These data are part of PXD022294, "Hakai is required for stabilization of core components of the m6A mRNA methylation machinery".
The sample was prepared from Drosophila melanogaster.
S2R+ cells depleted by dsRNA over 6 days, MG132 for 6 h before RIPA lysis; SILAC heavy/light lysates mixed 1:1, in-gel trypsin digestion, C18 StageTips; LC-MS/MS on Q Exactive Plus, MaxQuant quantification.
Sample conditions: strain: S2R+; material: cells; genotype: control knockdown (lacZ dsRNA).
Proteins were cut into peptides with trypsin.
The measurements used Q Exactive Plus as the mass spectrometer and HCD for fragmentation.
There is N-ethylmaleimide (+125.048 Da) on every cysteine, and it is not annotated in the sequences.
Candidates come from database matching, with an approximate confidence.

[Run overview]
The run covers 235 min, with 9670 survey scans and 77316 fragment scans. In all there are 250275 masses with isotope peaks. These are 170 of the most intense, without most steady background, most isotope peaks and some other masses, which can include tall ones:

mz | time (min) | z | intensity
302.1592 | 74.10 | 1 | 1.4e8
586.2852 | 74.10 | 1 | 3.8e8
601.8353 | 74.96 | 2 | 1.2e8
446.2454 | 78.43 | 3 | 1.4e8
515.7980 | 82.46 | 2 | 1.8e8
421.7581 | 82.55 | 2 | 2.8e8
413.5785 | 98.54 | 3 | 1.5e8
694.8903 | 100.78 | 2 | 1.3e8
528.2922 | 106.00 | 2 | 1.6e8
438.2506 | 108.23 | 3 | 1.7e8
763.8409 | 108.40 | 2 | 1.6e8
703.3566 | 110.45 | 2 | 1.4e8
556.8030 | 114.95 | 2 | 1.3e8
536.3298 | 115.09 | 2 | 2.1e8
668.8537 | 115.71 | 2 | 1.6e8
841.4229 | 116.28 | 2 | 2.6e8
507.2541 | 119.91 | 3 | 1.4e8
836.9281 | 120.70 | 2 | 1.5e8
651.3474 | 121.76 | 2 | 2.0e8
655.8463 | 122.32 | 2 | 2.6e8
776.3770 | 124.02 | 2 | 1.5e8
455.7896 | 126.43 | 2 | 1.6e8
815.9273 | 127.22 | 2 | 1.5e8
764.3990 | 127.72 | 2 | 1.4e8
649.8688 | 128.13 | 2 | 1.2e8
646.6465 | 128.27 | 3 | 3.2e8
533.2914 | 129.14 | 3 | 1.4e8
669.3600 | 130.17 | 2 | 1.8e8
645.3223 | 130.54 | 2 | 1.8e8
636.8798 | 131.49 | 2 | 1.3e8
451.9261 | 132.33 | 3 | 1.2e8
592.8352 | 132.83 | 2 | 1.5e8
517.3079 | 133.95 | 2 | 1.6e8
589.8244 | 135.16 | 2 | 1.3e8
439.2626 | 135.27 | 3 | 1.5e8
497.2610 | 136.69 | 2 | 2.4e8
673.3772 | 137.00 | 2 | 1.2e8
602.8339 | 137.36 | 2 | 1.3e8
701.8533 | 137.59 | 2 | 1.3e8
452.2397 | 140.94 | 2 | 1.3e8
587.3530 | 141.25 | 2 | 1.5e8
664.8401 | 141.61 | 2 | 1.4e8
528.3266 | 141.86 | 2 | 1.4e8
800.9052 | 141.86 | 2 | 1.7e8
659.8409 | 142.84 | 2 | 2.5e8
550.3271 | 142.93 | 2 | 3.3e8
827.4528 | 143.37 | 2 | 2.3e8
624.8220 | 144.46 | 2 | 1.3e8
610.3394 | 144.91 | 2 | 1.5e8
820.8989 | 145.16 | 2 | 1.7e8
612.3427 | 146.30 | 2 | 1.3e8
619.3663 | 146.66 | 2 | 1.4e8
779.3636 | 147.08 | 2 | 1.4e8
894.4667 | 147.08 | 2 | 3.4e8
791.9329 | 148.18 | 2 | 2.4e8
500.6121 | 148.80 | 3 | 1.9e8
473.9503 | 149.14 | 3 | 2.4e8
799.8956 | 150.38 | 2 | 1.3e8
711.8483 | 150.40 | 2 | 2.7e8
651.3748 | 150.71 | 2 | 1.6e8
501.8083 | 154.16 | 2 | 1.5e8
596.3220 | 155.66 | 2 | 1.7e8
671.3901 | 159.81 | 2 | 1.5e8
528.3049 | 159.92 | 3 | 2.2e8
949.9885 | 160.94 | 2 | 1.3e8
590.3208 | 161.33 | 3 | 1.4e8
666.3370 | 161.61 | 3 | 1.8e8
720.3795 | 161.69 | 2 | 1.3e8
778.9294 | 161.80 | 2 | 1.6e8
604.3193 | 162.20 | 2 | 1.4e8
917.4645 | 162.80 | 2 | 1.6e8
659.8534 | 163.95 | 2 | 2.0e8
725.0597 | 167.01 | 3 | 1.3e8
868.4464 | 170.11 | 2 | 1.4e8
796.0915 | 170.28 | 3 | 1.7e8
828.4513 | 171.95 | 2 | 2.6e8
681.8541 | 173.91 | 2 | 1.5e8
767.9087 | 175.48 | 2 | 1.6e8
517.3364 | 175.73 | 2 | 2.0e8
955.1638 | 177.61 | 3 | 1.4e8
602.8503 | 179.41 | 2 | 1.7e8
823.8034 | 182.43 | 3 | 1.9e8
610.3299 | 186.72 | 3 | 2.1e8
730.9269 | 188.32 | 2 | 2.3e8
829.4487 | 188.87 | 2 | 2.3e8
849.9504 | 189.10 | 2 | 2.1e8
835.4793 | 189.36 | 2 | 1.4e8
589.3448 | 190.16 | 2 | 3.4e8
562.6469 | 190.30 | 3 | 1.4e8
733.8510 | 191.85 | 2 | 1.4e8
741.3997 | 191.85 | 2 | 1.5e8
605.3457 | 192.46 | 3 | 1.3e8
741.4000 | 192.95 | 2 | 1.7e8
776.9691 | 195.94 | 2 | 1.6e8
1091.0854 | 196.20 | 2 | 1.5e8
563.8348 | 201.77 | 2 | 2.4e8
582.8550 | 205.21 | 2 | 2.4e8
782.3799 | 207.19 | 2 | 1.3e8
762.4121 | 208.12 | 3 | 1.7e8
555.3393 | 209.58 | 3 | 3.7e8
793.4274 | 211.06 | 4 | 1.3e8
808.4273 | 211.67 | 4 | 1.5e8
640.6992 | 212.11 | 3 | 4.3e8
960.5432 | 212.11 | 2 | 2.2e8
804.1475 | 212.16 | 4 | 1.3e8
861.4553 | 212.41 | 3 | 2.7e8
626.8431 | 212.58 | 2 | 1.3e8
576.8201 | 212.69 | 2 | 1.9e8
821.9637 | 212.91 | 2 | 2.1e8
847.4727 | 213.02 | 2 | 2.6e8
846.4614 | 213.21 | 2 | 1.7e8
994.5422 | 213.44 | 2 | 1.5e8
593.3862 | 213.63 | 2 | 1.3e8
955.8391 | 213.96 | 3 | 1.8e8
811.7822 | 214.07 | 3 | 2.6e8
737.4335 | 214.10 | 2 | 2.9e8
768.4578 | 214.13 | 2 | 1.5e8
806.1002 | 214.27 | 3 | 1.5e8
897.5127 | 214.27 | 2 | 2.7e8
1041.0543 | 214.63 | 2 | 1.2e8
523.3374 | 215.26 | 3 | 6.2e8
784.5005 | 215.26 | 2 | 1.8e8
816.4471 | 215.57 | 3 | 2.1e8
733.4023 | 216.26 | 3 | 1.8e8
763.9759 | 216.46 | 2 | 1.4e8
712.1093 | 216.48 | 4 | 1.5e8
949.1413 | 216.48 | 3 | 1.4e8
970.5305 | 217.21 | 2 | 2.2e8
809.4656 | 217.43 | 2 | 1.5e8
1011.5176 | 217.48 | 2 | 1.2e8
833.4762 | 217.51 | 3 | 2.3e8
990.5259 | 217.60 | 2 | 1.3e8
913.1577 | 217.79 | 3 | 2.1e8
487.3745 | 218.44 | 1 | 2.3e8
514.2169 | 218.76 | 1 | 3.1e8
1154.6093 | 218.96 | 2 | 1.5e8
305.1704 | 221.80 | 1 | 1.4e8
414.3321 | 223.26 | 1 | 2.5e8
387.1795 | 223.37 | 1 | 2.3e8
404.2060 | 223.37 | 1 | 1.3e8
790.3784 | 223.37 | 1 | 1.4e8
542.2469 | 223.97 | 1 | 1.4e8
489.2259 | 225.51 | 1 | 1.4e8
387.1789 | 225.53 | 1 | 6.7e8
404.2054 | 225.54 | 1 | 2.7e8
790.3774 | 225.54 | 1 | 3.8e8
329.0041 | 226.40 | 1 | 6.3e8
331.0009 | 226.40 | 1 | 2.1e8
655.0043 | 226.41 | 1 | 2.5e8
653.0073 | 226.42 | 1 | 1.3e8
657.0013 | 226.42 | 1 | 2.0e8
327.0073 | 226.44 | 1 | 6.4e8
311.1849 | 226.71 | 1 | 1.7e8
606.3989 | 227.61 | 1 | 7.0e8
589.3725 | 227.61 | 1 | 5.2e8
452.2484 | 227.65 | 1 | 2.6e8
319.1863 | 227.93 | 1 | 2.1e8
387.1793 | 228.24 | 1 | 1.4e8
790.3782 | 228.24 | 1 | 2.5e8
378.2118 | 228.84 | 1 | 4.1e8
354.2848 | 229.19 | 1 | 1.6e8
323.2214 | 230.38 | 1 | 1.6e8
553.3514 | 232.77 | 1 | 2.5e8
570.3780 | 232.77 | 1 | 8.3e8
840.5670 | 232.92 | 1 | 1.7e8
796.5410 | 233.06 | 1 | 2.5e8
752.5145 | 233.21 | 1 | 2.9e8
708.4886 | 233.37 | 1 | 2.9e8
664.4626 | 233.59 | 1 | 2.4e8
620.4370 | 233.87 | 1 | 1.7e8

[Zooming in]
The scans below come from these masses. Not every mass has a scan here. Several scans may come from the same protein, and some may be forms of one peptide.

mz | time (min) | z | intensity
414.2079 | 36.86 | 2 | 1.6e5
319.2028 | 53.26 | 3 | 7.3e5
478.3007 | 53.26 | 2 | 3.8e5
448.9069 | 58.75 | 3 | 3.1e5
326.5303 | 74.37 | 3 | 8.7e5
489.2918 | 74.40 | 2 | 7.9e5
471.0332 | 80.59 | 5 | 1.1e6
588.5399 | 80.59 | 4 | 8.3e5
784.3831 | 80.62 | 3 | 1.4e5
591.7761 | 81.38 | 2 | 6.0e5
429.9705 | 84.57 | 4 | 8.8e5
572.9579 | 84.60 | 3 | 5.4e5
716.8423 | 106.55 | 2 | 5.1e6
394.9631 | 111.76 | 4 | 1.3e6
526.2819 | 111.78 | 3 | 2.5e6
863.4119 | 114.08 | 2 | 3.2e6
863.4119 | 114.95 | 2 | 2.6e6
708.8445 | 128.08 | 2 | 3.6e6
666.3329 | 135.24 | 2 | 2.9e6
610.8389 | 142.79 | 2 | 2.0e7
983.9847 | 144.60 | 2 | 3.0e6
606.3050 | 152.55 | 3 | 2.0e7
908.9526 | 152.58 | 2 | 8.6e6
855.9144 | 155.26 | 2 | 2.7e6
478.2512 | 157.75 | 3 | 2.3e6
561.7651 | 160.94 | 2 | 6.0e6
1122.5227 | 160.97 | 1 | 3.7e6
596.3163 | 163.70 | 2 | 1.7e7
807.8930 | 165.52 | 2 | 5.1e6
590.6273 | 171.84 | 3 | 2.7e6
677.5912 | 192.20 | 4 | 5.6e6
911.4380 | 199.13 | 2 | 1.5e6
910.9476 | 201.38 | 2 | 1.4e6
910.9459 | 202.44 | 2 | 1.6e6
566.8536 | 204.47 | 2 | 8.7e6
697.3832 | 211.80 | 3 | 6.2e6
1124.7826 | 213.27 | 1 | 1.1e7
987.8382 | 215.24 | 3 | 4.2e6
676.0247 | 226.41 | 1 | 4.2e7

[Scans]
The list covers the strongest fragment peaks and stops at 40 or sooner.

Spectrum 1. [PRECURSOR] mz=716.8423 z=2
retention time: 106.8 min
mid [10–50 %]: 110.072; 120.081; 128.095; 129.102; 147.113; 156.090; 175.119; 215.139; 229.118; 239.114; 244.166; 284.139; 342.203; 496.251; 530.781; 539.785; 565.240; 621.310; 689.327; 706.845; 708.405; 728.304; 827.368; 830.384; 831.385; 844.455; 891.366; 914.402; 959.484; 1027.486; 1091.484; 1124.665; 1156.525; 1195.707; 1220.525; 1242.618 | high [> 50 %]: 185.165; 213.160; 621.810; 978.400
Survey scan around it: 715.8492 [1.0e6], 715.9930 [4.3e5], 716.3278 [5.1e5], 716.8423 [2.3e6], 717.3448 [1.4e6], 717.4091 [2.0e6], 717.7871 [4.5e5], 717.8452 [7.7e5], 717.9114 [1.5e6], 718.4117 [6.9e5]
Proposed sequence: IVEISYYNM(ox)ER [almost certain]
Peak assignments: 175.12: y1, 185.17: a2, 213.16: b2, 342.20: b3, 565.24: y4, 728.30: y5, 827.37: y6-CH4SO, 891.37: y6, 914.40: y7-CH4SO, 978.40: y7, 1027.49: y8-CH4SO, 1091.48: y8, 1156.53: y9-CH4SO, 1220.53: y9

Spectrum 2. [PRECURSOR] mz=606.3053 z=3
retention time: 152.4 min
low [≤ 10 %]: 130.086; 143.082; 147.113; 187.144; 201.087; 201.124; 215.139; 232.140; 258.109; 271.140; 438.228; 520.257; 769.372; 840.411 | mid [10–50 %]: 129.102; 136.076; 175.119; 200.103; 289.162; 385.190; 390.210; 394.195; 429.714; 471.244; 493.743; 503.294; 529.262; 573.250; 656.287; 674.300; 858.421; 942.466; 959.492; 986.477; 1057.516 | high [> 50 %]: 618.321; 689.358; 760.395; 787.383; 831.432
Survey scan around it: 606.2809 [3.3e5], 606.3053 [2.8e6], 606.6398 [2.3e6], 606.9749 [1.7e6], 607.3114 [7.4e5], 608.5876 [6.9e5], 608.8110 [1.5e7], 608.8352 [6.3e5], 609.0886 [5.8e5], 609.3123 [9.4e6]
Proposed sequence: KEDAETLAQAAADLTGGR [almost certain]
Peak assignments: 143.08: internal AA, 175.12: y1, 187.14: internal TL-CO, 200.10: internal AQ, 201.09: internal AE, 215.14: internal TL, 232.14: y2, 258.11: internal AAD, 271.14: internal AQA, 289.16: y3, 385.19: b7-H2O²⁺, 390.21: y4, 394.20: b7²⁺, 429.71: b8²⁺, 471.24: y10-H2O²⁺, 493.74: b9²⁺, 503.29: y5, 520.26: b10-H2O²⁺, 529.26: b10²⁺, 573.25: b5, 618.32: y6, 656.29: b6-H2O, 674.30: b6, 689.36: y7, 760.40: y8, 769.37: b7-H2O, 787.38: b7, 831.43: y9, 840.41: b8-H2O, 858.42: b8, 942.47: y10-NH3, 959.49: y10, 986.48: b9, 1057.52: b10

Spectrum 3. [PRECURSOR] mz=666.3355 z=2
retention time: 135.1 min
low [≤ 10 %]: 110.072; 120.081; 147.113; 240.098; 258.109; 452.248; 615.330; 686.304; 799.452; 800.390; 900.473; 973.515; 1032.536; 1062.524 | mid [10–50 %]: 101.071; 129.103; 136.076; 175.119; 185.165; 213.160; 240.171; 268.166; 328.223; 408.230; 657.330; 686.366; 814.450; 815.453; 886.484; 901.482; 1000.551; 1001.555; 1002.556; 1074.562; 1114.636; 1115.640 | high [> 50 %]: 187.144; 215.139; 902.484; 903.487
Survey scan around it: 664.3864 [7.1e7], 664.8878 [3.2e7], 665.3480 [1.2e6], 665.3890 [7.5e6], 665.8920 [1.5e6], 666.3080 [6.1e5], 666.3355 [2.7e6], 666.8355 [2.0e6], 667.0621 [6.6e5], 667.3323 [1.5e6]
Proposed sequence: QETSSLACVLR [almost certain]
Peak assignments: 101.07: a1, 175.12: y1, 240.10: b2-H2O, 258.11: b2, 615.33: y4, 657.33: precursor-H2O²⁺, 686.37: y5, 799.45: y6, 886.48: y7, 973.52: y8, 1074.56: y9

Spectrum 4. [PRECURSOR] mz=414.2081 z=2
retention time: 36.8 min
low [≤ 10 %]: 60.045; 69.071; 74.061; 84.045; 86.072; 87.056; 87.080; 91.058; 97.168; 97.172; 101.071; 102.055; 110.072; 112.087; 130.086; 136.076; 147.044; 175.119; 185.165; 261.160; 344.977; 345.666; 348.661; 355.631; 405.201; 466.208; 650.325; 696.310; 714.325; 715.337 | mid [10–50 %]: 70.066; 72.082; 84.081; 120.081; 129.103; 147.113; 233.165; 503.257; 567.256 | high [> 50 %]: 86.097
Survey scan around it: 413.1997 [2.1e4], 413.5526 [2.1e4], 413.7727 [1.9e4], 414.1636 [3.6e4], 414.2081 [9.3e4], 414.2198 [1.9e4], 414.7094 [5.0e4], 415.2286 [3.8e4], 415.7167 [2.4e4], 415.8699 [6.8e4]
Proposed sequence: IFTGSM(ox)R [highly likely]
Peak assignments: 60.05: imm. S, 74.06: imm. T, 86.10: imm. L/I, 112.09: imm. R-NH3, 120.08: imm. F, 175.12: y1, 233.17: a2, 261.16: b2, 348.66: y6-H2O²⁺, 405.20: precursor-H2O²⁺, 466.21: y4, 503.26: y5-CH4SO, 567.26: y5, 650.33: y6-CH4SO, 696.31: y6-H2O, 714.33: y6

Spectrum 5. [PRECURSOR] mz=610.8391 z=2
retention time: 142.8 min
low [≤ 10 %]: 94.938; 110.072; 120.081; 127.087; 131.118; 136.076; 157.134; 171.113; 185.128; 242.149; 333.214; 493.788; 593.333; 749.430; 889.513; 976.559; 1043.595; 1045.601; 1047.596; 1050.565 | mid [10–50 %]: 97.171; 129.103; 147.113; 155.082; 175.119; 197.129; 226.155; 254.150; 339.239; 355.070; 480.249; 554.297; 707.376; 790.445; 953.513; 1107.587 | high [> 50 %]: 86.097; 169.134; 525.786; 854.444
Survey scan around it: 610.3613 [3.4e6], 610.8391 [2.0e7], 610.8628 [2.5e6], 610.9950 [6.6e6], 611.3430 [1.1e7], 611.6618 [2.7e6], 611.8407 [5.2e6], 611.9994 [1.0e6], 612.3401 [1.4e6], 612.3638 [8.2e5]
Proposed sequence: IGPVFNIM(ox)SVK [almost certain]
Peak assignments: 86.10: imm. L/I, 120.08: imm. F, 127.09: internal GP-CO, 129.10: y1-H2O, 147.11: y1, 155.08: internal GP, 169.13: internal PV-CO, 171.11: b2, 197.13: internal PV, 254.15: internal GPV, 333.21: y3, 480.25: y4, 493.79: y9-CH4SO²⁺, 525.79: y9²⁺, 554.30: y10²⁺, 593.33: y5, 707.38: y6, 790.45: y7-CH4SO, 854.44: y7, 889.51: y8-CH4SO, 953.51: y8, 1043.60: y10-CH4SO, 1050.57: y9, 1107.59: y10

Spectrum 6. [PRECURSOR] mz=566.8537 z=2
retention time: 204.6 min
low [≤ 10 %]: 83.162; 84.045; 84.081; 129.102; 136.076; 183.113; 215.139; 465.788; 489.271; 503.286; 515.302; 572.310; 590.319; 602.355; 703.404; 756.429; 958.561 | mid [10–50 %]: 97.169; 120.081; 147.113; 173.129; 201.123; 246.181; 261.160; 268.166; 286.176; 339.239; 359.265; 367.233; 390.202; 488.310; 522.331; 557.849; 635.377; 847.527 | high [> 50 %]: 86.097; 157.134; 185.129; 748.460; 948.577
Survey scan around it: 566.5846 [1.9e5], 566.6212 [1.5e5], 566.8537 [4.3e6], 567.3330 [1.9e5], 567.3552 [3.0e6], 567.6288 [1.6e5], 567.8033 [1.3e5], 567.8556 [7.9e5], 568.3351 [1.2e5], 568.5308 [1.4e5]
Proposed sequence: ALTVLFEIVK [almost certain]
Peak assignments: 84.05: imm. E-H2O, 84.08: imm. K-NH3, 86.10: imm. L/I, 120.08: imm. F, 129.10: y1-H2O, 147.11: y1, 157.13: a2, 173.13: internal TV-CO, 183.11: internal TV-H2O, 185.13: b2, 201.12: internal TV, 215.14: internal LT, 246.18: y2, 261.16: internal LF, 268.17: b3-H2O, 286.18: b3, 359.27: y3, 367.23: b4-H2O, 390.20: internal LFE, 465.79: y8-H2O²⁺, 488.31: y4, 489.27: internal VLFE, 503.29: internal LFEI, 522.33: y9-H2O²⁺, 557.85: precursor-H2O²⁺, 635.38: y5, 748.46: y6, 756.43: b7-H2O, 847.53: y7, 948.58: y8

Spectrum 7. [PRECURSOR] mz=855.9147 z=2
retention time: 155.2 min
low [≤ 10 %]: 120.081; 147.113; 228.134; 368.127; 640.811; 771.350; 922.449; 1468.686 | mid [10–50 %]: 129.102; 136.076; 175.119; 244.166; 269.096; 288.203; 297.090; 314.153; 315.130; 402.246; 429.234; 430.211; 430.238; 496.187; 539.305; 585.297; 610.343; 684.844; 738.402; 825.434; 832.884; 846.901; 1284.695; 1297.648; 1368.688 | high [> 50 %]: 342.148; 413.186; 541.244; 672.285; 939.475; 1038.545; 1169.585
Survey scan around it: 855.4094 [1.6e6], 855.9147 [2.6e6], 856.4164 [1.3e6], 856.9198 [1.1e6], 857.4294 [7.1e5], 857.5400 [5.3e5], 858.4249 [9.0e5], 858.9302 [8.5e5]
Proposed sequence: CIAQMVNSQAHNIR at M+1 [almost certain]
Peak assignments: 175.12: y1, 228.13: internal NI, 288.20: y2, 314.15: a2, 342.15: b2, 402.25: y3, 413.19: b3, 430.21: internal AQMV, 539.31: y4, 541.24: b4, 585.30: y10²⁺, 610.34: y5, 640.81: y11-NH3²⁺, 672.29: b5, 684.84: y12²⁺, 738.40: y6, 771.35: b6, 825.43: y7, 846.90: precursor-NH3²⁺, 922.45: y8-NH3, 939.48: y8, 1038.55: y9, 1169.59: y10, 1297.65: y11, 1368.69: y12

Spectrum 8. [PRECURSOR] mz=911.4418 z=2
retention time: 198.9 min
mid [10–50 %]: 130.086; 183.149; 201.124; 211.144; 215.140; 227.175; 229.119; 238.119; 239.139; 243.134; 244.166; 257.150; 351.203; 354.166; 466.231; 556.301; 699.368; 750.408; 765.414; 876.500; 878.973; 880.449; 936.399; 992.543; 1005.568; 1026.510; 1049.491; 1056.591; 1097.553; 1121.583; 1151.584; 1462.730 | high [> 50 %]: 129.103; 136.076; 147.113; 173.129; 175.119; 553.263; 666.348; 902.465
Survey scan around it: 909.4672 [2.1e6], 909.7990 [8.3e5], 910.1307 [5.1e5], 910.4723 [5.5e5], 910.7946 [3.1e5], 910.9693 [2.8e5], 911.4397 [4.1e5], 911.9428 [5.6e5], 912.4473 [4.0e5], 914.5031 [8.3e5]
Proposed sequence: SGTNCLENLVISN(deam)GFK [almost certain]
Peak assignments: 129.10: y1-H2O, 130.09: y1-NH3, 147.11: y1, 351.20: y3, 466.23: y4, 553.26: y5, 666.35: y6, 765.41: y7, 992.54: y9, 1121.58: y10, 1462.73: y12

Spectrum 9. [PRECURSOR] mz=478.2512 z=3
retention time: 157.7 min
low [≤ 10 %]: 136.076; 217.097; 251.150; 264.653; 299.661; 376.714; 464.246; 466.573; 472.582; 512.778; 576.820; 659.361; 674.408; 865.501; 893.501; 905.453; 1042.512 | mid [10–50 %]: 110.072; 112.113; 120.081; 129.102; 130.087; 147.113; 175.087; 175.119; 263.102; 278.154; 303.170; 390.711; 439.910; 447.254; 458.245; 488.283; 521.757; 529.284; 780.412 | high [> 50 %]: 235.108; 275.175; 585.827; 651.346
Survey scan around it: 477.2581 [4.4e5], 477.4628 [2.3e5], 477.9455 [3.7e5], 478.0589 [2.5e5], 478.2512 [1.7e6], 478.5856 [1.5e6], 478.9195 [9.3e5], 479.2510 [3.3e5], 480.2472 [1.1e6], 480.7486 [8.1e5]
Proposed sequence: DFLRPFEHIMK [almost certain]
Peak assignments: 110.07: imm. H, 120.08: imm. F, 129.10: y1-H2O, 130.09: y1-NH3, 147.11: y1, 235.11: a2, 251.15: internal HI, 263.10: b2, 264.65: y4²⁺, 278.15: y2, 439.91: y10³⁺, 521.76: b8²⁺, 529.28: y8²⁺, 576.82: y9-H2O²⁺, 585.83: y9²⁺, 659.36: y10²⁺, 905.45: b7, 1042.51: b8

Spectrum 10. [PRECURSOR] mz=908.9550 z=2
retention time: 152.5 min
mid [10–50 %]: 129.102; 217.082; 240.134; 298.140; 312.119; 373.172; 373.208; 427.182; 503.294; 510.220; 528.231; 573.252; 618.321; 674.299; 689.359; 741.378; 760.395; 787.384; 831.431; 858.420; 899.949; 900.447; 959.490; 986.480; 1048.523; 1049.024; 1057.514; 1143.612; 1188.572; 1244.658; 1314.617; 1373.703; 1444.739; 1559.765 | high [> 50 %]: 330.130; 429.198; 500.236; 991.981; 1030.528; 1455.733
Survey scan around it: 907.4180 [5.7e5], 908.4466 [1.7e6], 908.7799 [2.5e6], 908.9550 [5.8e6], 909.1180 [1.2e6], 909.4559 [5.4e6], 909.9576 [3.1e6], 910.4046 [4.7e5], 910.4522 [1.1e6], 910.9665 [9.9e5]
Same neutral mass as scan 2, in a different charge state and at about the same time. The peaks in common include scan 2's b9, b10, y5, y6, y7, y8, y9 and y10.
Proposed sequence: KEDAETLAQAAADLTGGR [almost certain]
Peak assignments: 240.13: b2-H2O, 373.17: b3, 427.18: b4-NH3, 503.29: y5, 573.25: b5, 618.32: y6, 674.30: b6, 689.36: y7, 760.40: y8, 787.38: b7, 831.43: y9, 858.42: b8, 899.95: precursor-H2O²⁺, 900.45: precursor-NH3²⁺, 959.49: y10, 986.48: b9, 1030.53: y11, 1057.51: b10, 1143.61: y12, 1244.66: y13, 1314.62: b13, 1373.70: y14, 1444.74: y15, 1559.77: y16

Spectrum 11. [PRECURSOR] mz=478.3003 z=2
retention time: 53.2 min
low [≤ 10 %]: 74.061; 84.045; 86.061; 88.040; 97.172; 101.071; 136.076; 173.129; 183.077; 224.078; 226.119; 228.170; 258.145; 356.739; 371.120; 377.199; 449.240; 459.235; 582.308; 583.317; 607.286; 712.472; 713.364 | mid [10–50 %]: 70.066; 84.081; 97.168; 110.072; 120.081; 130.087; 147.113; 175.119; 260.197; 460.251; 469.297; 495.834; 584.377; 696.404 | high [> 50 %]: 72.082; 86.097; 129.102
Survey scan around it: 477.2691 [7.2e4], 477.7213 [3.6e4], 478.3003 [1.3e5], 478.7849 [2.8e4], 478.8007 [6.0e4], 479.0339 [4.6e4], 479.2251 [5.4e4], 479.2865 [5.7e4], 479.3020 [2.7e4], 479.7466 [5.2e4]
Proposed sequence: GSVKPNLLK [highly likely]
Peak assignments: 70.07: imm. P, 72.08: imm. V, 84.08: imm. K-NH3, 86.10: imm. L/I, 129.10: y1-H2O, 130.09: y1-NH3, 147.11: y1, 226.12: b3-H2O, 228.17: internal VK, 260.20: y2, 356.74: y6²⁺, 469.30: precursor-H2O²⁺, 583.32: b6, 584.38: y5, 696.40: b7, 712.47: y6

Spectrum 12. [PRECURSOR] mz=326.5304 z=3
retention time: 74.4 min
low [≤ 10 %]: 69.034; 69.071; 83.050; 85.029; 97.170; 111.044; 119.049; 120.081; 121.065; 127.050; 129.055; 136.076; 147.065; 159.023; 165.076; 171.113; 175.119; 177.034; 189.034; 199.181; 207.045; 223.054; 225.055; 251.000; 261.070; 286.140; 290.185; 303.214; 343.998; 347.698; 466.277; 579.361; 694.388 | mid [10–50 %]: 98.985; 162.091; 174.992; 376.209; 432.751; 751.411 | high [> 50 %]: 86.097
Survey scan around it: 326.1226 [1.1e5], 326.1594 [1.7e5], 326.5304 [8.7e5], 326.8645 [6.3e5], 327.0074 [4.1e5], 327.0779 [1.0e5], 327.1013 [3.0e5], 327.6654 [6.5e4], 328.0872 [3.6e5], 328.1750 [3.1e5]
Proposed sequence: IIGDLYKR [almost certain]
Peak assignments: 86.10: imm. L/I, 136.08: imm. Y, 171.11: internal IG, 175.12: y1, 199.18: a2, 286.14: internal IGD, 290.19: y4²⁺, 303.21: y2, 347.70: y5²⁺, 376.21: y6²⁺, 432.75: y7²⁺, 466.28: y3, 579.36: y4, 694.39: y5, 751.41: y6

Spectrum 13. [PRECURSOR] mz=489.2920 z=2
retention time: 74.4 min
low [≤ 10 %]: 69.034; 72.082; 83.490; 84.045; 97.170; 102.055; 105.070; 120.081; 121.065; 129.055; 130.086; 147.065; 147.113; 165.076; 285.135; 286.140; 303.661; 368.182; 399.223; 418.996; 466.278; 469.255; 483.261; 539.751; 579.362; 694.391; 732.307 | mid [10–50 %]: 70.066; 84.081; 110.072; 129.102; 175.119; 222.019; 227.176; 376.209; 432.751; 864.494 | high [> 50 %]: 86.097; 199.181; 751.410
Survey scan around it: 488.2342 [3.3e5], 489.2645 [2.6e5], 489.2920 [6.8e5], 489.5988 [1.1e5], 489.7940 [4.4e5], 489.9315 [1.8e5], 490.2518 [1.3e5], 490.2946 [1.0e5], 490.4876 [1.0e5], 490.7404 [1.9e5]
The same neutral mass as scan 12, in a different charge state and at about the same time. Shared peaks include that scan's y1, y3, y4, y5, y6, y6²⁺ and y7²⁺.
Proposed sequence: IIGDLYKR [almost certain]
Peak assignments: 84.08: imm. K-NH3, 86.10: imm. L/I, 175.12: y1, 199.18: a2, 227.18: b2, 286.14: internal IGD, 376.21: y6²⁺, 399.22: b4, 432.75: y7²⁺, 466.28: y3, 579.36: y4, 694.39: y5, 751.41: y6, 864.49: y7

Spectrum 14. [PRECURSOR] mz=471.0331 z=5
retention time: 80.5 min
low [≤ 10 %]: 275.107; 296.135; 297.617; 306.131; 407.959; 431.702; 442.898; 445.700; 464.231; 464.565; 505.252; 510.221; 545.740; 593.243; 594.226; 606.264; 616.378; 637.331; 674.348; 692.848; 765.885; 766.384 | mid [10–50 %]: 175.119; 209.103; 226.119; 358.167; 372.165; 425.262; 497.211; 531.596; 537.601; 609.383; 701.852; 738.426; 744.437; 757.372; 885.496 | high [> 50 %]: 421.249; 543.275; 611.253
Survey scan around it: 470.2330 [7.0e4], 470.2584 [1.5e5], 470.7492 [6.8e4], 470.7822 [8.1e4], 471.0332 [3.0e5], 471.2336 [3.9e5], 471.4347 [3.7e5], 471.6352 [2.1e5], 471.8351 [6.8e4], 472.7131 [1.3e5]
Proposed sequence: AHSSNNIPQEHNHFEALHIR [almost certain]
Peak assignments: 175.12: y1, 209.10: b2, 226.12: internal PQ, 296.14: b3, 297.62: b6-NH3²⁺, 306.13: b6²⁺, 425.26: y3, 497.21: b5, 543.28: y13³⁺, 593.24: b6-H2O, 594.23: b6-NH3, 606.26: internal PQEHN, 609.38: y5, 611.25: b6, 637.33: y10²⁺, 692.85: y11-H2O²⁺, 701.85: y11²⁺, 738.43: y6, 757.37: y12-NH3²⁺, 765.89: y12²⁺, 766.38: y12²⁺ isotope, 885.50: y7

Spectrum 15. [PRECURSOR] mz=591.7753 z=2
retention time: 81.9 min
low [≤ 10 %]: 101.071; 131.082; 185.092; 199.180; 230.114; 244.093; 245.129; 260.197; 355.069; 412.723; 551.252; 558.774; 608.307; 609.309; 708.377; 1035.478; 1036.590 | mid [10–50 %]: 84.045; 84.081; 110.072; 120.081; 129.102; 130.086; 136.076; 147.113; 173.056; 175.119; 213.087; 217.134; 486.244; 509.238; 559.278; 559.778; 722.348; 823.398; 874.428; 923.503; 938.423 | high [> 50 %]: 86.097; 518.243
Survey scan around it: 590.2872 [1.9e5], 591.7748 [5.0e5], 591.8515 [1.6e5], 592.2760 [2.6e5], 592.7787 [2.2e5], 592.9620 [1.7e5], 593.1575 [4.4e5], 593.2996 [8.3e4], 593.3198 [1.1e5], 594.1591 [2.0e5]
Proposed sequence: FPDTSM(ox)EAIR [almost certain]
Peak assignments: 84.05: imm. E-H2O, 86.10: imm. L/I, 120.08: imm. F, 175.12: y1, 185.09: internal PD-CO, 213.09: internal PD, 217.13: a2, 245.13: b2, 486.24: y9-CH4SO²⁺, 509.24: y9-H2O²⁺, 518.24: y9²⁺, 559.78: precursor-CH4SO²⁺, 722.35: y6, 823.40: y7, 874.43: y8-CH4SO, 938.42: y8, 1035.48: y9

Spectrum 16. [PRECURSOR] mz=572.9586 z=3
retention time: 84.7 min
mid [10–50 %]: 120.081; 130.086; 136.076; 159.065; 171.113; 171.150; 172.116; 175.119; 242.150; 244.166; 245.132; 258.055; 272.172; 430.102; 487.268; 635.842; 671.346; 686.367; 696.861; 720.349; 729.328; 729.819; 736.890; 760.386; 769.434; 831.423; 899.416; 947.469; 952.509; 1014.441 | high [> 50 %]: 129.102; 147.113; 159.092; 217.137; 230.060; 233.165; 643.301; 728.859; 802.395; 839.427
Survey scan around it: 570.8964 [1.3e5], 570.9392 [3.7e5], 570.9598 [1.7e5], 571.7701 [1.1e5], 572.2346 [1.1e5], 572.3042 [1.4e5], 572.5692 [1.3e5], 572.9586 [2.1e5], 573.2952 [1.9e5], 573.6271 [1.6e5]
Proposed sequence: IFDNM(ox)KLPEHVTEK [highly likely]
Peak assignments: 120.08: imm. F, 129.10: y1-H2O, 130.09: y1-NH3, 147.11: y1, 233.17: a2, 671.35: y11²⁺, 696.86: y12-CH4SO²⁺, 720.35: y12-NH3²⁺, 728.86: y12²⁺, 802.40: y13²⁺, 839.43: y7, 952.51: y8

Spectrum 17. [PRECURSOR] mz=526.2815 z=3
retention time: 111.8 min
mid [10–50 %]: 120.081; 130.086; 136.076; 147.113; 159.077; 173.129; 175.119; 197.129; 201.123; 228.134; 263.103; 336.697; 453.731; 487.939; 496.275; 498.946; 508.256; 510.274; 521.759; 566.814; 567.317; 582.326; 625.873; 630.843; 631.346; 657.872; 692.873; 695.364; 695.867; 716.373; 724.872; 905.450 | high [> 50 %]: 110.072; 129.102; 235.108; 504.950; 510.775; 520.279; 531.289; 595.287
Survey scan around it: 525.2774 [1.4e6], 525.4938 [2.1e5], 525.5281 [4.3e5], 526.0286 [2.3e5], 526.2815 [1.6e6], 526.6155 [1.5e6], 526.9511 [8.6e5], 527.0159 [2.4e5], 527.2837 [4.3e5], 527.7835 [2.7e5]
Compared with scan 9, the neutral mass is about 144.09 Da heavier. The peaks in common include scan 9's b2, b7, b8²⁺ and y1. Moved by the same mass, divided by the ion's charge: that scan's y4²⁺ to 336.70 (y5²⁺ here), y9²⁺ to 657.87 (y10²⁺ here), y10³⁺ to 487.94 (y11³⁺ here).
Proposed sequence: DFLRPFEHIM(ox)KK [highly likely]
Peak assignments: 110.07: imm. H, 120.08: imm. F, 129.10: y1-H2O, 130.09: y1-NH3, 147.11: y1, 235.11: a2, 263.10: b2, 336.70: y5²⁺, 487.94: y11³⁺, 504.95: precursor-CH4SO³⁺, 520.28: precursor-H2O³⁺, 521.76: b8²⁺, 625.87: y10-CH4SO²⁺, 657.87: y10²⁺, 905.45: b7

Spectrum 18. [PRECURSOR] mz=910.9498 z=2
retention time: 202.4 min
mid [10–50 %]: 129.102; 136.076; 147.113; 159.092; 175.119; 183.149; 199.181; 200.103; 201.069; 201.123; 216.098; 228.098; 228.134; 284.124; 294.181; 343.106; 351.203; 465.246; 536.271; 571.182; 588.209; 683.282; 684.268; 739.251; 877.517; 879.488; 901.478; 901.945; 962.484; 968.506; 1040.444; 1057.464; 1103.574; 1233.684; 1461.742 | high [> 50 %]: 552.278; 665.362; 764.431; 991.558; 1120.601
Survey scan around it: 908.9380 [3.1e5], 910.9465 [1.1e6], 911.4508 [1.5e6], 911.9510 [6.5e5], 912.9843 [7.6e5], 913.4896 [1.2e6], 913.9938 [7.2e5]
Against scan 8, the neutral mass is about 0.98 Da lighter. Shared peaks include scan 8's y1 and y3. Shifted by that mass: that scan's y4 to 465.25, y5 to 552.28, y6 to 665.36, y7 to 764.43, y9 to 991.56.
Proposed sequence: SGTNCLENLVISNGFK [almost certain]
Peak assignments: 129.10: y1-H2O, 147.11: y1, 201.12: internal IS, 216.10: internal TN, 228.10: b3-H2O, 228.13: internal NL, 294.18: y2, 343.11: internal NC, 351.20: y3, 465.25: y4, 552.28: y5, 571.18: b5-NH3, 588.21: b5, 665.36: y6, 683.28: b6-H2O, 684.27: b6-NH3, 764.43: y7, 877.52: y8, 901.95: precursor-H2O²⁺, 991.56: y9, 1040.44: b9-NH3, 1057.46: b9, 1103.57: y10-NH3, 1120.60: y10, 1233.68: y11, 1461.74: y12

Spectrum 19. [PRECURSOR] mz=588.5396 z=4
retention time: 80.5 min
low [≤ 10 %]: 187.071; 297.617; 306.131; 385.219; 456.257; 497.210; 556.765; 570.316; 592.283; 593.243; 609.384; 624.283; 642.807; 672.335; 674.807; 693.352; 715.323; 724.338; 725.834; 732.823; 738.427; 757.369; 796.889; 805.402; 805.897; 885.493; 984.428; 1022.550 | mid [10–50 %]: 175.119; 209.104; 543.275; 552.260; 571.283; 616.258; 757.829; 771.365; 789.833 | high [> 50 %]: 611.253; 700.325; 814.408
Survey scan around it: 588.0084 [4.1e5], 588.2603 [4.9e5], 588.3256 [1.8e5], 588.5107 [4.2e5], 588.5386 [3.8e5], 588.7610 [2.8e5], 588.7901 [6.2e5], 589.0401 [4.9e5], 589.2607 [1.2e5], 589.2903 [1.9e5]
Same neutral mass as scan 14, in a different charge state and at about the same time. Shared peaks include scan 14's b5, b6, b6²⁺, y1, y5, y6, y7 and y13³⁺.
Proposed sequence: AHSSNNIPQEHNHFEALHIR [highly likely]
Peak assignments: 175.12: y1, 209.10: b2, 297.62: b6-NH3²⁺, 306.13: b6²⁺, 497.21: b5, 543.28: y13³⁺, 593.24: b6-H2O, 609.38: y5, 611.25: b6, 724.34: b7, 738.43: y6, 757.37: y12-NH3²⁺, 805.40: y13-H2O²⁺, 805.90: y13-NH3²⁺, 814.41: y13²⁺, 885.49: y7, 1022.55: y8

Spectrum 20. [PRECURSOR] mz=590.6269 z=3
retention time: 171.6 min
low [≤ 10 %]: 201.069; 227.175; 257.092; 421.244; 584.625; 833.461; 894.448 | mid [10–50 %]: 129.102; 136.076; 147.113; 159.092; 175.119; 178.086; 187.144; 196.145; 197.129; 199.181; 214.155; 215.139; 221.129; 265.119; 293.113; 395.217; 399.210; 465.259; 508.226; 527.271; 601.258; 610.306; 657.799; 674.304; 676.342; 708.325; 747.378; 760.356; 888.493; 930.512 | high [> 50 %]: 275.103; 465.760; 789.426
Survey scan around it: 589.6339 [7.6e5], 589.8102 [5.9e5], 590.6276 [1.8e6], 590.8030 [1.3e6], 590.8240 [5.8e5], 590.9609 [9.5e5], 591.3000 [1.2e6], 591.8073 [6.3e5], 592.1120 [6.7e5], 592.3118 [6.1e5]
Proposed sequence: QLLTLADCLM(ox)QSHR [almost certain]
Peak assignments: 175.12: y1, 214.16: a2, 399.21: y3, 508.23: y7²⁺, 527.27: y4, 584.63: precursor-H2O³⁺, 601.26: y9²⁺, 610.31: y5-CH4SO, 657.80: y10²⁺, 674.30: y5, 708.33: y11²⁺

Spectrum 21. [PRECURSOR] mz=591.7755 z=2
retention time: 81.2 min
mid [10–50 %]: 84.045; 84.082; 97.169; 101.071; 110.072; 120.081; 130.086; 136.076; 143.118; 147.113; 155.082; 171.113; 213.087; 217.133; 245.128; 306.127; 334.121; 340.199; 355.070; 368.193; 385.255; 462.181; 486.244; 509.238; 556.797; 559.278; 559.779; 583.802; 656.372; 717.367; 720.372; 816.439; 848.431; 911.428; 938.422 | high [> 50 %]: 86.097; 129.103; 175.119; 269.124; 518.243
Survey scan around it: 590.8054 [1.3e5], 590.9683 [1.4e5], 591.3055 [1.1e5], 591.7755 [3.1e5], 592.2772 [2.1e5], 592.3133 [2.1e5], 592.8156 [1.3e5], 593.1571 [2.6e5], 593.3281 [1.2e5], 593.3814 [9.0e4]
Same precursor as scan 15. The peaks in common include that scan's b2, y1, y8 and y9²⁺.
Proposed sequence: FPDTSM(ox)EAIR [highly likely]
Peak assignments: 84.05: imm. E-H2O, 86.10: imm. L/I, 120.08: imm. F, 175.12: y1, 217.13: a2, 245.13: b2, 486.24: y9-CH4SO²⁺, 509.24: y9-H2O²⁺, 518.24: y9²⁺, 559.78: precursor-CH4SO²⁺, 938.42: y8
Probably co-isolated: M(ox)WQSM(ox)TPLR (2+), giving 334.12: b2, 385.26: y3, 462.18: b3, 720.37: y6, 848.43: y7

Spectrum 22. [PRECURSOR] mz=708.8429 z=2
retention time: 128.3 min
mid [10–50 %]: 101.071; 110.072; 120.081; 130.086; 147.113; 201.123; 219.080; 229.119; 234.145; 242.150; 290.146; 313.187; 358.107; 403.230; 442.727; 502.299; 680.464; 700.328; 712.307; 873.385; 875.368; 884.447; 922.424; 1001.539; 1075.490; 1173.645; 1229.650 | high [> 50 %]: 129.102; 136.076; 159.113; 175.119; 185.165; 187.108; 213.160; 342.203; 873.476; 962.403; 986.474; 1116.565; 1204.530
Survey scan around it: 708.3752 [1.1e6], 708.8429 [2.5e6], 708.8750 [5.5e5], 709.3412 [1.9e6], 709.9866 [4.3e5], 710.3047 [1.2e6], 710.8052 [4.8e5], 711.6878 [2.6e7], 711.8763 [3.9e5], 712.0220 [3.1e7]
Relative to scan 1, the neutral mass is about 16.00 Da lighter. Shared peaks include scan 1's b2, b3 and y1. Shifted by that mass: scan 1's y5 to 712.31, y6 to 875.37, y7 to 962.40, y8 to 1075.49, y9 to 1204.53.
Proposed sequence: IVEISYYNMER [almost certain]
Peak assignments: 136.08: imm. Y, 175.12: y1, 185.17: a2, 213.16: b2, 342.20: b3, 700.33: precursor-NH3²⁺, 712.31: y5, 875.37: y6, 962.40: y7, 1075.49: y8, 1204.53: y9
Probably co-isolated: SVLDQGNSLVLDR (2+), giving 187.11: b2, 290.15: y2, 403.23: y3, 502.30: y4, 873.48: y8, 1001.54: y9, 1116.57: y10, 1229.65: y11

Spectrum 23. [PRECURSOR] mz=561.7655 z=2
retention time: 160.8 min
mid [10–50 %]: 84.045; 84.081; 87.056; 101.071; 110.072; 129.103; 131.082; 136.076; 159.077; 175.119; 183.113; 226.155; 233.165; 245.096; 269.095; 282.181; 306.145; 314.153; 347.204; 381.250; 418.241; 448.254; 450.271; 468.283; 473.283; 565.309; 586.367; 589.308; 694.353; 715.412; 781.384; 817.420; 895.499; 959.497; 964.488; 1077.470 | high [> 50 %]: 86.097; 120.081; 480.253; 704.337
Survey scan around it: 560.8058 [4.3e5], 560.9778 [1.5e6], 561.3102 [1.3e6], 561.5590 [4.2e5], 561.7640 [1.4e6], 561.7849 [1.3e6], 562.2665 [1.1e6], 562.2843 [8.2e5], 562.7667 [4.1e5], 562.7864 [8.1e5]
Proposed sequence: CLSEFATAR [almost certain]
Peak assignments: 84.05: imm. E-H2O, 86.10: imm. L/I, 120.08: imm. F, 175.12: y1, 314.15: a2, 347.20: y3, 418.24: y4, 565.31: y5, 694.35: y6, 781.38: y7
Probably co-isolated: SAFLDEVWR (2+), giving 159.08: b2, 306.15: b3, 589.31: y4, 704.34: y5, 817.42: y6, 964.49: y7

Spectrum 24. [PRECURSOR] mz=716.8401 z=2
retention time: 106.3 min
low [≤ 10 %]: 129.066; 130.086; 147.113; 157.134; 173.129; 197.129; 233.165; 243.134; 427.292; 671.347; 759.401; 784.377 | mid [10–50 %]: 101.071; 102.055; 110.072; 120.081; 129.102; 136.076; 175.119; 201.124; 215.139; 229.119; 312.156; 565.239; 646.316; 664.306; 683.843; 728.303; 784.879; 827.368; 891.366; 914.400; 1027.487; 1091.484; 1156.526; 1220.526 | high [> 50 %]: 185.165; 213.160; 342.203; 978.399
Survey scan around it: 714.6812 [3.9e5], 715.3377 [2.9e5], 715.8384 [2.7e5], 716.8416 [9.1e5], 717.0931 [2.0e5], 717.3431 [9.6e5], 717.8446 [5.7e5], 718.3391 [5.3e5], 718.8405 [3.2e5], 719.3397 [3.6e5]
Same precursor as scan 1 and at about the same time. The peaks in common include that scan's b3, y1, y4, y5, y6, y7, y8 and y9.
Proposed sequence: IVEISYYNM(ox)ER [almost certain]
Peak assignments: 102.06: imm. E, 136.08: imm. Y, 173.13: internal IS-CO, 175.12: y1, 185.17: a2, 201.12: internal IS, 213.16: b2, 215.14: internal EI-CO, 229.12: internal VE, 243.13: internal EI, 342.20: b3, 565.24: y4, 664.31: y5-CH4SO, 728.30: y5, 827.37: y6-CH4SO, 891.37: y6, 914.40: y7-CH4SO, 978.40: y7, 1027.49: y8-CH4SO, 1091.48: y8, 1156.53: y9-CH4SO, 1220.53: y9

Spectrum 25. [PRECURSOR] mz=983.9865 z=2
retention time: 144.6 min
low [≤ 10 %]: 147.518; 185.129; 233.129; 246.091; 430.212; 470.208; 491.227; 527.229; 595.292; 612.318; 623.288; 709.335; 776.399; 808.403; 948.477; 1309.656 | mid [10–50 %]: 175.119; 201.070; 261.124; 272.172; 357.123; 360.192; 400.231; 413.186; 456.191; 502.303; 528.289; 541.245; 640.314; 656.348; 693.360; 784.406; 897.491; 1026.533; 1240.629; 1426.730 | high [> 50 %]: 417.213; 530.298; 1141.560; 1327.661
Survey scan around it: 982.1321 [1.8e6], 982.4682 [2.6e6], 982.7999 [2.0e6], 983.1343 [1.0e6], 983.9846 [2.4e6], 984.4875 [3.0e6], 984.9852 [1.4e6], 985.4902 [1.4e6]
Proposed sequence: ALCQVSVDELQQQQPR [almost certain]
Peak assignments: 175.12: y1, 185.13: b2, 272.17: y2, 357.12: internal CQ, 400.23: y3, 413.19: b3, 456.19: internal CQV, 470.21: internal LCQ, 528.29: y4, 541.25: b4, 612.32: a5, 623.29: b5-NH3, 640.31: b5, 656.35: y5, 709.34: b6-H2O, 784.41: y6, 808.40: b7-H2O, 897.49: y7, 948.48: y15²⁺, 1026.53: y8, 1141.56: y9, 1240.63: y10, 1309.66: y11-H2O, 1327.66: y11, 1426.73: y12

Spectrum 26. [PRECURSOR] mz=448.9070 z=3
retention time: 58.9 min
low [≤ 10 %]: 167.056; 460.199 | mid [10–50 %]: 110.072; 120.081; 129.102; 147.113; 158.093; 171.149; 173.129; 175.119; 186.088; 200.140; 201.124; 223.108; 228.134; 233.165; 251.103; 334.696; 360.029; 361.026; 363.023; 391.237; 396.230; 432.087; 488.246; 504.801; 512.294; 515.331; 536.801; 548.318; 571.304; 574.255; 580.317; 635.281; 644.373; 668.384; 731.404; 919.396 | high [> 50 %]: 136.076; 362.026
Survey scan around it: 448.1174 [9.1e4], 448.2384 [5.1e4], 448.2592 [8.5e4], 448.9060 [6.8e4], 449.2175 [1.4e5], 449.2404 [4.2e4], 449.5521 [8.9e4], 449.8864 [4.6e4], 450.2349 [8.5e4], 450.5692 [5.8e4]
Proposed sequence: NASPAIRDM(ox)VVR [more likely than not]
Peak assignments: 158.09: a2, 175.12: y1, 186.09: b2, 504.80: y9-CH4SO²⁺, 536.80: y9²⁺, 548.32: y10-CH4SO²⁺, 571.30: y10-H2O²⁺, 580.32: y10²⁺

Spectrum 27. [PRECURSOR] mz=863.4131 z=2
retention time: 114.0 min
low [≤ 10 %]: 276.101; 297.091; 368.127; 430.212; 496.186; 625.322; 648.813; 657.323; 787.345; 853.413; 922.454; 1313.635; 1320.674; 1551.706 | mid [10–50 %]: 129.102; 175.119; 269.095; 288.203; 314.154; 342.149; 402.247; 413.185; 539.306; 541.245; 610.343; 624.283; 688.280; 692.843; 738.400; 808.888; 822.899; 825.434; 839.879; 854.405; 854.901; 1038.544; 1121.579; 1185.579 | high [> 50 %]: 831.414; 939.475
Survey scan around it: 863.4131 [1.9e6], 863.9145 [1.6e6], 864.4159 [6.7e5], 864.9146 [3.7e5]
Proposed sequence: CIAQM(ox)VNSQAHNIR [almost certain]
Peak assignments: 175.12: y1, 276.10: internal QM(ox), 288.20: y2, 314.15: a2, 342.15: b2, 402.25: y3, 413.19: b3, 539.31: y4, 541.25: b4, 610.34: y5, 624.28: b5-CH4SO, 625.32: y11-CH4SO²⁺, 648.81: y11-NH3²⁺, 657.32: y11²⁺, 688.28: b5, 692.84: y12²⁺, 738.40: y6, 787.35: b6, 825.43: y7, 831.41: precursor-CH4SO²⁺, 854.41: precursor-H2O²⁺, 854.90: precursor-NH3²⁺, 922.45: y8-NH3, 939.48: y8, 1038.54: y9, 1121.58: y10-CH4SO, 1185.58: y10, 1313.64: y11, 1320.67: y12-CH4SO, 1551.71: b13

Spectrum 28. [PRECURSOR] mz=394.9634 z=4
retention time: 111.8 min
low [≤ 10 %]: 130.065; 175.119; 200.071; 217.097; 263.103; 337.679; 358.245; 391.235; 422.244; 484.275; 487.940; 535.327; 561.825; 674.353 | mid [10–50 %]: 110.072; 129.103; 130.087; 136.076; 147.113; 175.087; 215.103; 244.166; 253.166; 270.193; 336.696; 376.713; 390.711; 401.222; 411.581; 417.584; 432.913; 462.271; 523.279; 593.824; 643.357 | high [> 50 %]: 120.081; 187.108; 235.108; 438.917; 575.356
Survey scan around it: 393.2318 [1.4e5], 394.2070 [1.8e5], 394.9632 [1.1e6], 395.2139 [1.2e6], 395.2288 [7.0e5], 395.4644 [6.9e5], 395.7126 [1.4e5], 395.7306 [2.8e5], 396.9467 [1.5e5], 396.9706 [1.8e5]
Same neutral mass as scan 17, in a different charge state and at about the same time. The peaks in common include scan 17's b2, y1, y5²⁺ and y11³⁺.
Proposed sequence: DFLRPFEHIM(ox)KK [almost certain]
Peak assignments: 110.07: imm. H, 120.08: imm. F, 129.10: y1-H2O, 130.09: y1-NH3, 147.11: y1, 235.11: a2, 263.10: b2, 270.19: internal LR, 336.70: y5²⁺, 358.25: y3-CH4SO, 401.22: y6²⁺, 422.24: y3, 438.92: y10³⁺, 487.94: y11³⁺, 523.28: y8²⁺, 535.33: y4

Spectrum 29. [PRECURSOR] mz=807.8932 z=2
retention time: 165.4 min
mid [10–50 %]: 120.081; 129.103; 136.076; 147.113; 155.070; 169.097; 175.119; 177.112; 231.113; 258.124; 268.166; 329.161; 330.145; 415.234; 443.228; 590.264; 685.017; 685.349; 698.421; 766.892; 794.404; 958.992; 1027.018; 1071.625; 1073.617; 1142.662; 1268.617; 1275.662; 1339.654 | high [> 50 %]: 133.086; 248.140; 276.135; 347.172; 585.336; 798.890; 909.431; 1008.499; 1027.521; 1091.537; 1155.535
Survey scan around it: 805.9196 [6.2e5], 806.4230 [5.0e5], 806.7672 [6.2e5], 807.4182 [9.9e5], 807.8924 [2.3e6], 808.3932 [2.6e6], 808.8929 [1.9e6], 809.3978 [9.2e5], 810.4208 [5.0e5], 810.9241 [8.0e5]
Proposed sequence: QFAIM(ox)VDSFQDAVK [almost certain]
Peak assignments: 120.08: imm. F, 129.10: y1-H2O, 147.11: y1, 248.14: a2, 258.12: b2-H2O, 276.14: b2, 329.16: b3-H2O, 330.15: b3-NH3, 347.17: b3, 443.23: b4-NH3, 590.26: b5-NH3, 794.40: y7, 798.89: precursor-H2O²⁺, 909.43: y8, 1008.50: y9, 1091.54: y10-CH4SO, 1155.54: y10, 1268.62: y11, 1275.66: y12-CH4SO, 1339.65: y12

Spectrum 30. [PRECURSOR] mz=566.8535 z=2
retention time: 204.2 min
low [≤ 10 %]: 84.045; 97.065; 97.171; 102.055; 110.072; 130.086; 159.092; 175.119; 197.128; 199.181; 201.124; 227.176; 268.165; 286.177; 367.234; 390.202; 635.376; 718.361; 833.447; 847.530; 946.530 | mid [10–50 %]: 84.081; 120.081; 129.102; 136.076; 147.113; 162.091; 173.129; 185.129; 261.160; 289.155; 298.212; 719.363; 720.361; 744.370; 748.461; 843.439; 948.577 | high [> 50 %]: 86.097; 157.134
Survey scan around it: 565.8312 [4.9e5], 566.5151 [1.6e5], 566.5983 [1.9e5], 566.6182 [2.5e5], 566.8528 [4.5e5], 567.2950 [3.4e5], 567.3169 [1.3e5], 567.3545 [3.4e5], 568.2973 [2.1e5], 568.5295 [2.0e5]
The same precursor as scan 6 and at about the same time. Shared peaks include that scan's b2, b3, y1, y5, y6, y7 and y8.
Proposed sequence: ALTVLFEIVK [almost certain]
Peak assignments: 84.05: imm. E-H2O, 84.08: imm. K-NH3, 86.10: imm. L/I, 102.06: imm. E, 120.08: imm. F, 129.10: y1-H2O, 130.09: y1-NH3, 147.11: y1, 157.13: a2, 173.13: internal TV-CO, 185.13: b2, 201.12: internal TV, 261.16: internal LF, 268.17: b3-H2O, 286.18: b3, 367.23: b4-H2O, 390.20: internal LFE, 635.38: y5, 748.46: y6, 847.53: y7, 948.58: y8

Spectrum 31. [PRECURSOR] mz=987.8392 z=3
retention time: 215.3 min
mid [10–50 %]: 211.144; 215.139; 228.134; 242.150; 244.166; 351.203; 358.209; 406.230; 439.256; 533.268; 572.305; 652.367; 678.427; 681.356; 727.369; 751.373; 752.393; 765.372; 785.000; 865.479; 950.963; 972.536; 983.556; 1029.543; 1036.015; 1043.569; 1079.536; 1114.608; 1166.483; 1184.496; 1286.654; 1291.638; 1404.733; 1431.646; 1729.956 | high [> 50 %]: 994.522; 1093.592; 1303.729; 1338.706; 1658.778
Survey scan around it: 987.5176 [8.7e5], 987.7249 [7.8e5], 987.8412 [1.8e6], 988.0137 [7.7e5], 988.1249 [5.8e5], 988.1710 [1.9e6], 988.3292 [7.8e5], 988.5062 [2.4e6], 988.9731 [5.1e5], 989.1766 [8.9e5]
Proposed sequence: NIFSIFHLAAGDNEEPIVELAFQTTGK [almost certain]
Peak assignments: 211.14: internal PI, 228.13: b2, 406.23: y4, 439.26: internal EPIV, 652.37: y12²⁺, 681.36: y6, 752.39: y7, 765.37: b14²⁺, 865.48: y8, 950.96: y18-H2O²⁺, 972.54: b8, 994.52: y9, 1043.57: b9, 1093.59: y10, 1114.61: b10, 1286.65: b12, 1303.73: y12, 1658.78: b15

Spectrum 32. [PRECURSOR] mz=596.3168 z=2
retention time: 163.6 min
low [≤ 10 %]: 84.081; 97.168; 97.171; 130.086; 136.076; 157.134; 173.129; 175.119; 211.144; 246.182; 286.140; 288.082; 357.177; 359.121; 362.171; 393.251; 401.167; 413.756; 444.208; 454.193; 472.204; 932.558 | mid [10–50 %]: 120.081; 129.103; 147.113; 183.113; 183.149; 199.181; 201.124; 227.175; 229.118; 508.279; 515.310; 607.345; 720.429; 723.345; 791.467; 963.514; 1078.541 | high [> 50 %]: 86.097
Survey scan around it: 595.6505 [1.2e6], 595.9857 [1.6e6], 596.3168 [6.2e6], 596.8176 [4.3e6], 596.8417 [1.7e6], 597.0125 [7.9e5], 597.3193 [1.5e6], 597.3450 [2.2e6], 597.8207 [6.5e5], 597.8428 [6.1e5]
Proposed sequence: LDGDAIVDFVK [almost certain]
Peak assignments: 84.08: imm. K-NH3, 86.10: imm. L/I, 120.08: imm. F, 129.10: y1-H2O, 130.09: y1-NH3, 147.11: y1, 201.12: a2, 229.12: b2, 246.18: y2, 286.14: b3, 288.08: internal DGD, 357.18: internal GDAI, 359.12: internal DGDA, 362.17: internal VDF, 393.25: y3, 401.17: b4, 444.21: a5, 454.19: b5-H2O, 472.20: b5, 508.28: y4, 607.35: y5, 720.43: y6, 791.47: y7, 963.51: y9, 1078.54: y10

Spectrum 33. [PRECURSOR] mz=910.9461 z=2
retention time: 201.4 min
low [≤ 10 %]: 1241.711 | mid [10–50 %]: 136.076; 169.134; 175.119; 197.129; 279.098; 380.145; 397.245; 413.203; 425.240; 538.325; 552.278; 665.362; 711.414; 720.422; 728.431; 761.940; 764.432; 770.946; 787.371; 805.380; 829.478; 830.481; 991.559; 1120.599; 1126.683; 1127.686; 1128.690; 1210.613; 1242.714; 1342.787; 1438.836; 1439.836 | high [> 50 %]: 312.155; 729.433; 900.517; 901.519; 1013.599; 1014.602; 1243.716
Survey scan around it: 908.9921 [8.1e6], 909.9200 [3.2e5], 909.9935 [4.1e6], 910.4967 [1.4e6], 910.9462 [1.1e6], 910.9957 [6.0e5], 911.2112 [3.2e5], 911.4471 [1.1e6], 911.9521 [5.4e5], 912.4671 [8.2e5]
The same precursor as scan 18. Shared peaks include scan 18's y5, y6, y7, y9 and y10.
Proposed sequence: SGTNCLENLVISNGFK [highly likely]
Peak assignments: 552.28: y5, 665.36: y6, 764.43: y7, 991.56: y9, 1120.60: y10

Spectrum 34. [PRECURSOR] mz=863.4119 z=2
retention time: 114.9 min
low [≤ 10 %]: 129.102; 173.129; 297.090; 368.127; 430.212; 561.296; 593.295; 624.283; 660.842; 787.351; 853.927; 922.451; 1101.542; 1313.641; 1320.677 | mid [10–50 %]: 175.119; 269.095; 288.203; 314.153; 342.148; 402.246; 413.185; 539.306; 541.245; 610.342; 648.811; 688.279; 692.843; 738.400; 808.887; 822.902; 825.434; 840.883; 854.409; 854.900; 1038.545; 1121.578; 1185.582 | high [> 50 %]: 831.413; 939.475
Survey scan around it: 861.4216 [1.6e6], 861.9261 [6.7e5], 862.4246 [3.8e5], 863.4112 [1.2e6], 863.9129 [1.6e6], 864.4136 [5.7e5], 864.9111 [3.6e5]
The same precursor as scan 27. Recurring here: scan 27's y5, y6, y7, y8, y9, y10, y11 and y12²⁺.
Proposed sequence: CIAQM(ox)VNSQAHNIR [almost certain]
Peak assignments: 175.12: y1, 288.20: y2, 314.15: a2, 342.15: b2, 402.25: y3, 413.19: b3, 539.31: y4, 541.25: b4, 561.30: y10-CH4SO²⁺, 593.30: y10²⁺, 610.34: y5, 624.28: b5-CH4SO, 648.81: y11-NH3²⁺, 660.84: y12-CH4SO²⁺, 688.28: b5, 692.84: y12²⁺, 738.40: y6, 787.35: b6, 825.43: y7, 831.41: precursor-CH4SO²⁺, 854.41: precursor-H2O²⁺, 854.90: precursor-NH3²⁺, 922.45: y8-NH3, 939.48: y8, 1038.55: y9, 1121.58: y10-CH4SO, 1185.58: y10, 1313.64: y11, 1320.68: y12-CH4SO

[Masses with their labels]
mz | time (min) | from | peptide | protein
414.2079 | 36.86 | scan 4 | IFTGSM(ox)R | Sec71
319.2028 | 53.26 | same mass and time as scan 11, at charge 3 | GSVKPNLLK | Sec71
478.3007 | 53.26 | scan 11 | GSVKPNLLK | Sec71
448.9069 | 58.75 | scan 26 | NASPAIRDM(ox)VVR (uncertain) | Sec71, if the peptide is right
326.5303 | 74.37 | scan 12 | IIGDLYKR | Sec71
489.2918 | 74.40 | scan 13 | IIGDLYKR | Sec71
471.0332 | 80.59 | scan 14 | AHSSNNIPQEHNHFEALHIR | Sec71
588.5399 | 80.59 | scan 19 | AHSSNNIPQEHNHFEALHIR | Sec71
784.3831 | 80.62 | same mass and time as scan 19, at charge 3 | AHSSNNIPQEHNHFEALHIR | Sec71
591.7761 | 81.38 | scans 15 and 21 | FPDTSM(ox)EAIR | Sec71
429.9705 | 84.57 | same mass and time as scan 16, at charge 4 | IFDNM(ox)KLPEHVTEK | Sec71
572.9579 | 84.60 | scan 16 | IFDNM(ox)KLPEHVTEK | Sec71
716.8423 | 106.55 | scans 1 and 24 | IVEISYYNM(ox)ER | Sec71
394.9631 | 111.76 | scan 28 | DFLRPFEHIM(ox)KK | Sec71
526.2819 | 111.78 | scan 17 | DFLRPFEHIM(ox)KK | Sec71
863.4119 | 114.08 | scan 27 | CIAQM(ox)VNSQAHNIR | Sec71
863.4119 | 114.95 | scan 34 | CIAQM(ox)VNSQAHNIR | Sec71
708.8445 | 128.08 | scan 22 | IVEISYYNMER | Sec71
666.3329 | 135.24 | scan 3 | QETSSLACVLR | Sec71
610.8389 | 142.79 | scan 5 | IGPVFNIM(ox)SVK | Sec71
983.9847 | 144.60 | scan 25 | ALCQVSVDELQQQQPR | Sec71
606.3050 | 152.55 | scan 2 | KEDAETLAQAAADLTGGR | Sec71
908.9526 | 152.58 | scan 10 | KEDAETLAQAAADLTGGR | Sec71
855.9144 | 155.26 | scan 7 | CIAQMVNSQAHNIR at M+1 | Sec71
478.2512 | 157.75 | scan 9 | DFLRPFEHIMK | Sec71
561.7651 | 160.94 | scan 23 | CLSEFATAR | Sec71
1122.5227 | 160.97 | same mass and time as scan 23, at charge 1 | CLSEFATAR | Sec71
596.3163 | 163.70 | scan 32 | LDGDAIVDFVK | Sec71
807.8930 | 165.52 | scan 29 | QFAIM(ox)VDSFQDAVK | Sec71
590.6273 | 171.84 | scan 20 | QLLTLADCLM(ox)QSHR | Sec71
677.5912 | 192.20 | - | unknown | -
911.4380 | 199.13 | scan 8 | SGTNCLENLVISN(deam)GFK | Sec71
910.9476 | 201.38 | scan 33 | SGTNCLENLVISNGFK | Sec71
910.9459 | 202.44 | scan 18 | SGTNCLENLVISNGFK | Sec71
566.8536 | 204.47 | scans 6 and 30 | ALTVLFEIVK | Sec71
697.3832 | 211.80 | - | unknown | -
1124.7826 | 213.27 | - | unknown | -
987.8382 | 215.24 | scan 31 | NIFSIFHLAAGDNEEPIVELAFQTTGK | Sec71
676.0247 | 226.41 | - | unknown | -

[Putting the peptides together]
- Scans 1, 2, 3, 4, 5, 6, 7, 8, 9, 10, 11, 12, 13, 14, 15, 16, 17, 18, 19, 20, 21, 22, 23, 24, 25, 27, 28, 29, 30, 31, 32, 33 and 34: 21 peptides of LD29171p (Sec71, Q9VJW1). These scans cover residues 989-1022, 1029-1039, 1095-1106, 1119-1132, 1137-1204, 1265-1274, 1295-1308, 1360-1375, 1407-1426, 1449-1466, 1491-1504, 1526-1545 and 1643-1653 of its 1653 residues. Scan 26 may belong here too.